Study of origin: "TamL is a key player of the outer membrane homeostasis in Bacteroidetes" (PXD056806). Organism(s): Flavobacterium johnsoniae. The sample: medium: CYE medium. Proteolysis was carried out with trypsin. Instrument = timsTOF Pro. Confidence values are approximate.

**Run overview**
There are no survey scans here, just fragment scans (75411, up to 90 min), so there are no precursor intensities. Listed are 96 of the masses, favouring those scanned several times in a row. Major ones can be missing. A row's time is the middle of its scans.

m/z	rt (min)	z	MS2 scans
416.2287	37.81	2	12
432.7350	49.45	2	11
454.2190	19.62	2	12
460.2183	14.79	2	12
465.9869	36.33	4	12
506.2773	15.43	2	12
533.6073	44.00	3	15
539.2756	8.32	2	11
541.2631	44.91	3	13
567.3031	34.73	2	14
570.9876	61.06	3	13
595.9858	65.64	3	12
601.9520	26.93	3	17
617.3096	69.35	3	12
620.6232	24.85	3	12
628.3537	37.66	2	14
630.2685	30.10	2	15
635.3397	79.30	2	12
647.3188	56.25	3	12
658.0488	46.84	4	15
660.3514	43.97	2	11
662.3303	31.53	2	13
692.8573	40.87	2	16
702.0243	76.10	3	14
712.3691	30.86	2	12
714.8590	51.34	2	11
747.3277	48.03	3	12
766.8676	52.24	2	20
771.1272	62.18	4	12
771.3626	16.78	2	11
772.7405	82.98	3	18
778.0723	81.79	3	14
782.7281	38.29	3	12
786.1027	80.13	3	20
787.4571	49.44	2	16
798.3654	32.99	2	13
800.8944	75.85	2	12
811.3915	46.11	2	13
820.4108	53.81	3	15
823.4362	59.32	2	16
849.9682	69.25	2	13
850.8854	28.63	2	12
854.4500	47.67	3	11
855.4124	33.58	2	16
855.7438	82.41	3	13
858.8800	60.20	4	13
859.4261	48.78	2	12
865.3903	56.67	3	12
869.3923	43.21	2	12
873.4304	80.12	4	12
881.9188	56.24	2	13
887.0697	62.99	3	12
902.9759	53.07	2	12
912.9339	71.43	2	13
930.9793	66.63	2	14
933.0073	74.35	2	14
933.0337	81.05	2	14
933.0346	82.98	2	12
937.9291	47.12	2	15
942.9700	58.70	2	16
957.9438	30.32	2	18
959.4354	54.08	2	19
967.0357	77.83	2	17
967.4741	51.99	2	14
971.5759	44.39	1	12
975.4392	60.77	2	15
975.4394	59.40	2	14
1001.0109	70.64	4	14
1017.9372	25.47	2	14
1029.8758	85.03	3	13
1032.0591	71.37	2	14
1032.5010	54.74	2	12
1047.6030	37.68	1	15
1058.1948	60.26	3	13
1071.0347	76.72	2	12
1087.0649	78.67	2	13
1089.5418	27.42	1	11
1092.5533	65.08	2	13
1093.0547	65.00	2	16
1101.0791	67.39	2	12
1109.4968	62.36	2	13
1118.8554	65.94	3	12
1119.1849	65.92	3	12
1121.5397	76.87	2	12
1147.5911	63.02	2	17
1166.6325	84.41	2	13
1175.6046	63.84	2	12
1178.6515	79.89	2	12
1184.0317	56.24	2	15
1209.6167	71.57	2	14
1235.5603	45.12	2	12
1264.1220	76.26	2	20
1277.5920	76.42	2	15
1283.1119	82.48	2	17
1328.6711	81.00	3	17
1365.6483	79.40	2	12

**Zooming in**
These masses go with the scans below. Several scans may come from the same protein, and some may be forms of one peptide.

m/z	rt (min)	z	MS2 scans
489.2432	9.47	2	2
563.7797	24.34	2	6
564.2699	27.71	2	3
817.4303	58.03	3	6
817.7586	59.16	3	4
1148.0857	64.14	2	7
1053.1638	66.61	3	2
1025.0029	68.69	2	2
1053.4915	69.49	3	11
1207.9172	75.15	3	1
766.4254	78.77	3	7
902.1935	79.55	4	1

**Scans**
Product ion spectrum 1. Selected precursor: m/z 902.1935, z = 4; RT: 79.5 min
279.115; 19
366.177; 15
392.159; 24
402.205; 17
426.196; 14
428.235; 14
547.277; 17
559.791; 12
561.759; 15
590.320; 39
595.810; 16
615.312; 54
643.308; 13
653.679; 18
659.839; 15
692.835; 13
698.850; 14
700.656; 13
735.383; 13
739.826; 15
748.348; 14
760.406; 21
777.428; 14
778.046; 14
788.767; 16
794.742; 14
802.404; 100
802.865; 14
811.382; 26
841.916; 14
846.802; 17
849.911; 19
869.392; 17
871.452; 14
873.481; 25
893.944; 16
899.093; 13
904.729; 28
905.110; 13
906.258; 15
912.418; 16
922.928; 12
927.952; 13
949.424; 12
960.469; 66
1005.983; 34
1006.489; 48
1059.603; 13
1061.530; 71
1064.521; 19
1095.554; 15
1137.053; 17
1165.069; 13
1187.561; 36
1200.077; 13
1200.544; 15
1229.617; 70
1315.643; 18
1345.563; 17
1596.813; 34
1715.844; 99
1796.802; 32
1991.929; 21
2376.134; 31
Peak assignments:
* 590.32 = y6
* 802.40 = y8 +PD
* 960.47 = y10 +TG
* 1061.53 = y11 +T
* 1229.62 = y13 +PA
* 615.31 = y13 2+
* 1165.07 = y22 2+
* 760.41 = b8
* 873.48 = b9 +L
* 1059.60 = b11 +VS
* 595.81 = b12 2+ +M
* 1596.81 = b16
* 1715.84 = y17-H2O
* 922.93 = y18-H2O 2+
* 1991.93 = y19-H2O
* 1200.08 = y23-NH3 2+
* 428.24 = b9-H2O 2+
* 927.95 = b18-H2O 2+
* 392.16 = internal YNN
Likeliest peptide: GKPFGTTALVSMSGYVFELYNNPATTGPDVTTGGR
Assignment confidence: very likely
From: RagB/SusD domain protein (Fjoh_4815, A5FAF6)

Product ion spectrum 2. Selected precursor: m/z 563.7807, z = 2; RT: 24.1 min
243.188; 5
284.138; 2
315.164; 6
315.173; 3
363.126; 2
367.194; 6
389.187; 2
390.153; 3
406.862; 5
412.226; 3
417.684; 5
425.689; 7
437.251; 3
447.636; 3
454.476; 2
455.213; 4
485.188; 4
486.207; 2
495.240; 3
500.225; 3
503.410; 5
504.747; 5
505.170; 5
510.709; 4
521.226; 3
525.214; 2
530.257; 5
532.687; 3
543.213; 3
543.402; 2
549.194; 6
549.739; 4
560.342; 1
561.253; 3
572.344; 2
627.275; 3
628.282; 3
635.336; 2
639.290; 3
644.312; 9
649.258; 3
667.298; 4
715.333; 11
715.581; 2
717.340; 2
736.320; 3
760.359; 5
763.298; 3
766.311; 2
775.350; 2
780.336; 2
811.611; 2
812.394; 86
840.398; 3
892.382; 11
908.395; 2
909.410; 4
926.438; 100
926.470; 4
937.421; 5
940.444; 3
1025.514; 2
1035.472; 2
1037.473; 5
Peak assignments:
* 367.19 = y3 +GYK
* 530.26 = y4 +Y
* 644.31 = y5 +N
* 715.33 = y6 +A
* 812.39 = y7 +P
* 926.44 = y8 +N
* 1025.51 = y9 +V
* 315.16 = b3 +TVN
* 412.23 = b4 +P
* 760.36 = b7 +ANY
* 627.28 = y5-NH3
* 909.41 = y8-NH3
* 455.21 = y8-NH3 2+
* 504.75 = y9-NH3 2+
Likeliest peptide: TVNPANYGYK
Assignment confidence: near certain
From: RagB/SusD domain protein (Fjoh_4815, A5FAF6)

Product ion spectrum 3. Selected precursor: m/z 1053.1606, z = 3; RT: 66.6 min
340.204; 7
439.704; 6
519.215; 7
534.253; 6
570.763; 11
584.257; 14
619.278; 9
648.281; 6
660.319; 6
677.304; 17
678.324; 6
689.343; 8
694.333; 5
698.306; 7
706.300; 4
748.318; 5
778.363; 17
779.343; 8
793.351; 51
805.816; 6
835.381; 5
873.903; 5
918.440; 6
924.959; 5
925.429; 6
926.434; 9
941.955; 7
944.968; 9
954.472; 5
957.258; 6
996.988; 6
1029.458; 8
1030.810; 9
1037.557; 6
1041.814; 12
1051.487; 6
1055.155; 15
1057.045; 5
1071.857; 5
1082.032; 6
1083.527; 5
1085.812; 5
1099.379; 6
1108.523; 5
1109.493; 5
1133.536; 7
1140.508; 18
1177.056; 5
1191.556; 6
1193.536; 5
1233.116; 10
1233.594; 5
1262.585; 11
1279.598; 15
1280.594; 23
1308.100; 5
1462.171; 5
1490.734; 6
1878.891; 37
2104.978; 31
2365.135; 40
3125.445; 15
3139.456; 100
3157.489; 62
Peak assignments:
* 677.30 = y7
* 778.36 = y8 +T
* 925.43 = y9 +F
* 1140.51 = y11 +SQ
* 570.76 = y11 2+
* 1878.89 = y18
* 1082.03 = y21 2+ +NGL
* 2365.14 = y23 +TT
* 793.35 = b7
* 1109.49 = b10 +TTN
* 1279.60 = b12 +GL
* 2104.98 = b20
* 619.28 = y12-NH3 2+
* 698.31 = y14-NH3 2+
* 1262.59 = b12-NH3
* 3157.49 = p
* 1280.59 = b12 isotope
Likeliest peptide: WAADSYVTTNGLPIQQTGNSQFTGDDTAAK
Assignment confidence: very likely
From: RagB/SusD domain protein (Fjoh_4815, A5FAF6)

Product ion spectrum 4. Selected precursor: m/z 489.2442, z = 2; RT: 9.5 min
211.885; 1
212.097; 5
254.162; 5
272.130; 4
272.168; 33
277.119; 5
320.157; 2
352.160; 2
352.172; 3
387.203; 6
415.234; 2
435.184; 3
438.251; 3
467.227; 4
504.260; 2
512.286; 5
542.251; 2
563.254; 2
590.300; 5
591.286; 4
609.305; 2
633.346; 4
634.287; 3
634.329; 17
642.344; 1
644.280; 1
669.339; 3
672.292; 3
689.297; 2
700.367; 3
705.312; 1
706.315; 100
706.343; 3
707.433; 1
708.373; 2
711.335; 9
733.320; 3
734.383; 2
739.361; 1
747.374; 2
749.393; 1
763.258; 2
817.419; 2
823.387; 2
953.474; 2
Peak assignments:
* 272.17 = y2 +PR
* 387.20 = y3 +D
* 320.16 = b3 +TFA
* 435.18 = b4 +N[Deamidated]
* 591.29 = b5 +R
* 706.32 = b6 +D
* 711.34 = y6-H2O
* 689.30 = b6-NH3
Likeliest peptide: TFAN[Deamidated]RDPR
Assignment confidence: likely
From: RagB/SusD domain protein (Fjoh_4815, A5FAF6), if the peptide is right

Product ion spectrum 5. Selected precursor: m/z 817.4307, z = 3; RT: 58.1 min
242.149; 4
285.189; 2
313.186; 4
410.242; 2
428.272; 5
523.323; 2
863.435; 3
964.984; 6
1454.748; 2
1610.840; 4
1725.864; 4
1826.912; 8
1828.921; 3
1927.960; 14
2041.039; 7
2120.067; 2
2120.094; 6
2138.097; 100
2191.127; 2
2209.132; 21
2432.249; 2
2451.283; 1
Peak assignments:
* 428.27 = y3 +PRR
* 1454.75 = y14
* 1610.84 = y16 +GV
* 1725.86 = y17 +D
* 863.44 = y17 2+
* 1826.91 = y18 +T
* 1927.96 = y19 +T
* 2041.04 = y20 +L
* 2138.10 = y21 +P
* 2209.13 = y22 +A
* 242.15 = b3 +AGI
* 313.19 = b4 +A
* 410.24 = b5 +P
* 523.32 = b6 +L
* 2120.07 = b23
* 2120.09 = y21-H2O
* 2191.13 = y22-H2O
Likeliest peptide: AGIAPLTTDGVNASAGGVQINDPRR
Assignment confidence: very likely
From: RagB/SusD domain protein (Fjoh_4815, A5FAF6)

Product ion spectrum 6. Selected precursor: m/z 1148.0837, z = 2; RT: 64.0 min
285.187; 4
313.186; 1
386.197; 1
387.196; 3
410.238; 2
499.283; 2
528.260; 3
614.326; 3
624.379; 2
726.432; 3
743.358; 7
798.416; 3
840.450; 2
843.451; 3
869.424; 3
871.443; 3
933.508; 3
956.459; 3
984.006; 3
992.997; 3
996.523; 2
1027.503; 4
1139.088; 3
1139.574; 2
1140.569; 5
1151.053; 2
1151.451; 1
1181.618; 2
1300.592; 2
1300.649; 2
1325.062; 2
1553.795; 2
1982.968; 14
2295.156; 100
Compared with scan 5, the neutral mass is about 155.12 Da lighter. Recurring here: that scan's b4 and b5. Shifted by that mass: that scan's y21 to 1982.97 (y20 here).
Peak assignments:
* 387.20 = y3 +DPR
* 614.33 = y5 +IN
* 743.36 = y6 +Q[Deamidated]
* 1027.50 = y10
* 1982.97 = y20
* 313.19 = b4
* 410.24 = b5 +P
* 624.38 = b7 +LT
* 840.45 = b9 +TD
* 996.52 = b11 +GV
* 1181.62 = b13 +NA
* 1139.09 = p-H2O 2+
* 1139.57 = p-NH3 2+
* 2295.16 = p
Likeliest peptide: AGIAPLTTDGVNASAGGVQ[Deamidated]INDPR
Assignment confidence: likely
Alternative assignments: AGIAPLTTDGVNASAGGVQIN[Deamidated]DPR [long shot]
The doubt is over which residue is modified.
From: RagB/SusD domain protein (Fjoh_4815, A5FAF6)

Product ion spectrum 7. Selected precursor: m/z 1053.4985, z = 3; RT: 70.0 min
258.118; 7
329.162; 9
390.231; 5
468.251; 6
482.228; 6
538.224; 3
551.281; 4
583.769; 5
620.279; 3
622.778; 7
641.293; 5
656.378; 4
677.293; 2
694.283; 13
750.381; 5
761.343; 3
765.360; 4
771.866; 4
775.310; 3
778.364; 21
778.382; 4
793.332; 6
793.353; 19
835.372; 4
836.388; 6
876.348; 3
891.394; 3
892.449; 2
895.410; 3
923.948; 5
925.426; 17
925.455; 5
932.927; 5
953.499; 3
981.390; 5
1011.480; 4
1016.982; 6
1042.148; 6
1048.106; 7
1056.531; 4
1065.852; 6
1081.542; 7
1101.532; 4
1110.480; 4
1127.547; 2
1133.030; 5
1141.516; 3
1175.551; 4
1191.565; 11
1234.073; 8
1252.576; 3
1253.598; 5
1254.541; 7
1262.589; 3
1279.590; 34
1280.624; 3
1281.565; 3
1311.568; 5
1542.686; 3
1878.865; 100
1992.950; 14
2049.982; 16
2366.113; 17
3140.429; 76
Peak assignments:
* 390.23 = y4
* 620.28 = y6 +DD
* 778.36 = y8 +TG
* 925.43 = y9 +F
* 1254.54 = y12 +NSQ
* 1311.57 = y13 +G
* 1878.87 = y18
* 329.16 = b3 +WAA
* 694.28 = b6 +DSY
* 793.35 = b7 +V
* 1279.59 = b12
* 761.34 = y8-NH3
* 1262.59 = b12-NH3
Likeliest peptide: WAADSYVTTNGLPIQQTGNSQFTGDDTAAK as its M+1 isotope
Assignment confidence: likely
From: RagB/SusD domain protein (Fjoh_4815, A5FAF6), if the peptide is right

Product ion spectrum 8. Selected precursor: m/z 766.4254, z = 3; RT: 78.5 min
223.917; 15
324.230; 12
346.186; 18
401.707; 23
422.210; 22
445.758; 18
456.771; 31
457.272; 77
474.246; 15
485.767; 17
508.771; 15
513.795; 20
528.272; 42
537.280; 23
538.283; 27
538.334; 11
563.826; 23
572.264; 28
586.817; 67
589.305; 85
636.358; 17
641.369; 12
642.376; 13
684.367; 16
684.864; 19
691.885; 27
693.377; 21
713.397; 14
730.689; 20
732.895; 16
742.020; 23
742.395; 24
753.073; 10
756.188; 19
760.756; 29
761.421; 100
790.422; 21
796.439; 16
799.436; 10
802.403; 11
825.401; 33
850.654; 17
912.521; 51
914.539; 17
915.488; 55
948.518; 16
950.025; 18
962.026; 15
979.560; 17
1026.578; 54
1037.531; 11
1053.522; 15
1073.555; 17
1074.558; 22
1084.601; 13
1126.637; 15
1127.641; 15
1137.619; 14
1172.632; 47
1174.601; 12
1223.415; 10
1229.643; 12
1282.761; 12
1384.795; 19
Peak assignments:
* 589.31 = y4
* 912.52 = y7 +PLI
* 456.77 = y7 2+
* 1026.58 = y8 +N
* 513.80 = y8 2+
* 641.37 = y11 2+ +GVV
* 691.89 = y12 2+ +T
* 802.40 = b7
* 401.71 = b7 2+
* 915.49 = b8 +L
* 508.77 = b9 2+ +T
* 1073.56 = b10 +G
* 537.28 = b10 2+
* 1172.63 = b11 +V
* 586.82 = b11 2+
* 636.36 = b12 2+ +V
* 693.38 = b13 2+ +N
* 528.27 = b5-NH3
* 684.37 = b13-H2O 2+
* 684.86 = b13-NH3 2+
* 732.90 = b14-H2O 2+
* 760.76 = p-NH3 3+
* 324.23 = internal PLI
* 1074.56 = b10 isotope
Likeliest peptide: RTSSLEQLTGVVNPLIWEVR
Assignment confidence: very likely
From: RagB/SusD domain protein (Fjoh_4815, A5FAF6)

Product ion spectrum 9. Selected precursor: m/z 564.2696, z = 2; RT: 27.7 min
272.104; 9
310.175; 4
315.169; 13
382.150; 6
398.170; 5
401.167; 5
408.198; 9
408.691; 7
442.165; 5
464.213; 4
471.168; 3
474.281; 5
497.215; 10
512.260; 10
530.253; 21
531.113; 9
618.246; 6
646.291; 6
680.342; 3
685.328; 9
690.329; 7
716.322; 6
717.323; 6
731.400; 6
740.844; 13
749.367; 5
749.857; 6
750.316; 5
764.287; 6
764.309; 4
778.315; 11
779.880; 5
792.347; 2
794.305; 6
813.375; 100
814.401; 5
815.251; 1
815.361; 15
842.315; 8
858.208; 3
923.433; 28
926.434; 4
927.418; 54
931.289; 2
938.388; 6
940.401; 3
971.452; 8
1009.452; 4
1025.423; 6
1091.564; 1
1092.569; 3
Compared with scan 2, the neutral mass is about 0.98 Da heavier. Shared peaks include scan 2's b3. Shifted by that mass: scan 2's y6 to 716.32, y7 to 813.38, y8 to 927.42.
Peak assignments:
* 310.18 = y2 +YK
* 716.32 = y6
* 813.38 = y7 +P
* 927.42 = y8 +N
* 464.21 = y8 2+
* 315.17 = b3 +TVN
* 1009.45 = y9-NH3
Likeliest peptide: TVNPAN[Deamidated]YGYK
Assignment confidence: near certain
From: RagB/SusD domain protein (Fjoh_4815, A5FAF6)

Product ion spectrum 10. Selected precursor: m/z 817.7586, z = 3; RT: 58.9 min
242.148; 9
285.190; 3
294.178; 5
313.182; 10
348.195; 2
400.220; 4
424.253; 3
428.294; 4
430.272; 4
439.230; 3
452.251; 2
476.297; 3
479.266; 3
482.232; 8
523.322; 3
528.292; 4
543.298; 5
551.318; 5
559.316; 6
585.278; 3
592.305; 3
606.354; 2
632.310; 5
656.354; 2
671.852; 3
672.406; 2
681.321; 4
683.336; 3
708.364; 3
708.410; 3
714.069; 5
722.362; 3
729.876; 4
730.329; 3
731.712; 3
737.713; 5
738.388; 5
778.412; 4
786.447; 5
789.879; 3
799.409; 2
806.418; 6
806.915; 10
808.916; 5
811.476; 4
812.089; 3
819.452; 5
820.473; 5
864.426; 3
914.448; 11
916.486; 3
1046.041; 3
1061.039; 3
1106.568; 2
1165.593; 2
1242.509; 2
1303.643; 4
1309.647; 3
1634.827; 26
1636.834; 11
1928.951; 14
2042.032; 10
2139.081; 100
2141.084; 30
Relative to scan 5, the neutral mass is about 0.98 Da heavier. The peaks in common include that scan's b3, b4 and b6. Moved by the same mass: that scan's y19 to 1928.95, y20 to 2042.03, y21 to 2139.08.
Peak assignments:
* 543.30 = y4
* 528.29 = y9 2+
* 592.31 = y11 2+ +AG
* 806.42 = y16 2+
* 914.45 = y18 2+ +TD
* 1928.95 = y19 +T
* 2042.03 = y20 +L
* 2139.08 = y21 +P
* 242.15 = b3 +AGI
* 313.18 = b4 +A
* 523.32 = b6 +PL
* 1165.59 = y11-H2O
* 1061.04 = y21-H2O 2+
* 606.35 = b7-H2O
* 285.19 = a4
* 812.09 = p-NH3 3+
* 806.92 = y16 2+ isotope
Likeliest peptide: AGIAPLTTDGVNASAGGVQIN[Deamidated]DPRR
Assignment confidence: toss-up
Alternative assignments: AGIAPLTTDGVNASAGGVQ[Deamidated]INDPRR [long shot]; AGIAPLTTDGVN[Deamidated]ASAGGVQINDPRR [long shot]
The doubt is over which residue is modified.
From: RagB/SusD domain protein (Fjoh_4815, A5FAF6)

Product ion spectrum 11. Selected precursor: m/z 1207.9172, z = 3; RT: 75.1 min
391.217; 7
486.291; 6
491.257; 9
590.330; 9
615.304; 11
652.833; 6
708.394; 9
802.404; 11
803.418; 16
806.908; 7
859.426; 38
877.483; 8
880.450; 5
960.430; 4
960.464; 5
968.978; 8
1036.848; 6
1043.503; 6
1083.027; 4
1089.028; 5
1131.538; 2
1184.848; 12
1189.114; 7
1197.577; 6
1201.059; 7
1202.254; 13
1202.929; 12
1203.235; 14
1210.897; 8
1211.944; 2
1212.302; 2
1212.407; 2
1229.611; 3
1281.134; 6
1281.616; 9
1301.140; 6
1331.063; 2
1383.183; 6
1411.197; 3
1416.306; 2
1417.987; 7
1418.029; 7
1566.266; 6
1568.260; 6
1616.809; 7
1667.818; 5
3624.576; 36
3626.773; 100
Compared with scan 1, the neutral mass is about 15.98 Da heavier. Recurring here: that scan's y6, y8, y10, y13 and y13 2+.
Peak assignments:
* 491.26 = y5
* 590.33 = y6 +V
* 802.40 = y8 +PD
* 859.43 = y9 +G
* 960.46 = y10 +T
* 1229.61 = y13 +PAT
* 615.30 = y13 2+
* 1568.26 = y30 2+
* 806.91 = b16 2+
* 880.45 = b17 2+ +F
* 1083.03 = b20 2+ +ELY
* 1281.13 = b24 2+
* 1566.27 = b30 2+
* 1616.81 = b31 2+ +T
* 1043.50 = y11-H2O
* 1131.54 = b21-NH3 2+
* 1202.25 = p-NH3 3+
Likeliest peptide: GKPFGTTALVSM[Oxidation]SGYVFELYNNPATTGPDVTTGGR
Assignment confidence: very likely
From: RagB/SusD domain protein (Fjoh_4815, A5FAF6)

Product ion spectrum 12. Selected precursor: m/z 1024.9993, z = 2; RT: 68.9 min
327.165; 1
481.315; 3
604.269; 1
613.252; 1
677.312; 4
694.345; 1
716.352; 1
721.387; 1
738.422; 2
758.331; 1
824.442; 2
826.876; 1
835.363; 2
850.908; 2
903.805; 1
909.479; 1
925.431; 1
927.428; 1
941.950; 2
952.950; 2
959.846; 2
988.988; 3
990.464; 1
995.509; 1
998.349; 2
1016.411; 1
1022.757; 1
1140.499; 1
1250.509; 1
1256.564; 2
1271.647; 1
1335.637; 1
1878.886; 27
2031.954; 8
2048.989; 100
Compared with scan 3, the neutral mass is about 1108.48 Da lighter. The peaks in common include scan 3's y7, y9, y11 and y18.
Peak assignments:
* 677.31 = y7
* 925.43 = y9 +FT
* 1140.50 = y11 +SQ
* 1878.89 = y18
* 738.42 = b7
* 909.48 = b9 +GN
* 1271.65 = b12 +SQF
* 721.39 = b7-NH3
* 2048.99 = p
Likeliest peptide: GLPIQQTGNSQFTGDDTAAK
Assignment confidence: very likely
From: RagB/SusD domain protein (Fjoh_4815, A5FAF6)

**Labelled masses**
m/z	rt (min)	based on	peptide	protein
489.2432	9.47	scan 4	TFAN[Deamidated]RDPR (uncertain)	RagB/SusD domain protein (A5FAF6), if the peptide is right
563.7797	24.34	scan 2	TVNPANYGYK	RagB/SusD domain protein (A5FAF6)
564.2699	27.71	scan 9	TVNPAN[Deamidated]YGYK	RagB/SusD domain protein (A5FAF6)
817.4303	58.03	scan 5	AGIAPLTTDGVNASAGGVQINDPRR	RagB/SusD domain protein (A5FAF6)
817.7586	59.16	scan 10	AGIAPLTTDGVNASAGGVQIN[Deamidated]DPRR (site uncertain)	RagB/SusD domain protein (A5FAF6)
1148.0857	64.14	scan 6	AGIAPLTTDGVNASAGGVQ[Deamidated]INDPR (site uncertain)	RagB/SusD domain protein (A5FAF6)
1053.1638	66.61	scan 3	WAADSYVTTNGLPIQQTGNSQFTGDDTAAK	RagB/SusD domain protein (A5FAF6)
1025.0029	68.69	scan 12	GLPIQQTGNSQFTGDDTAAK	RagB/SusD domain protein (A5FAF6)
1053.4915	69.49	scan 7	WAADSYVTTNGLPIQQTGNSQFTGDDTAAK as its M+1 isotope (uncertain)	RagB/SusD domain protein (A5FAF6), if the peptide is right
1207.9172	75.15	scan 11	GKPFGTTALVSM[Oxidation]SGYVFELYNNPATTGPDVTTGGR	RagB/SusD domain protein (A5FAF6)
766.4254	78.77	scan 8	RTSSLEQLTGVVNPLIWEVR	RagB/SusD domain protein (A5FAF6)
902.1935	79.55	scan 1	GKPFGTTALVSMSGYVFELYNNPATTGPDVTTGGR	RagB/SusD domain protein (A5FAF6)

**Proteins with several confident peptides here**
- Scans 1, 2, 3, 5, 6, 8, 9, 10, 11 and 12: 7 peptides of RagB/SusD domain protein (Fjoh_4815, A5FAF6). These scans cover residues 309-338, 350-394 and 437-480 of its 577 residues. Scans 4 and 7 may belong here too.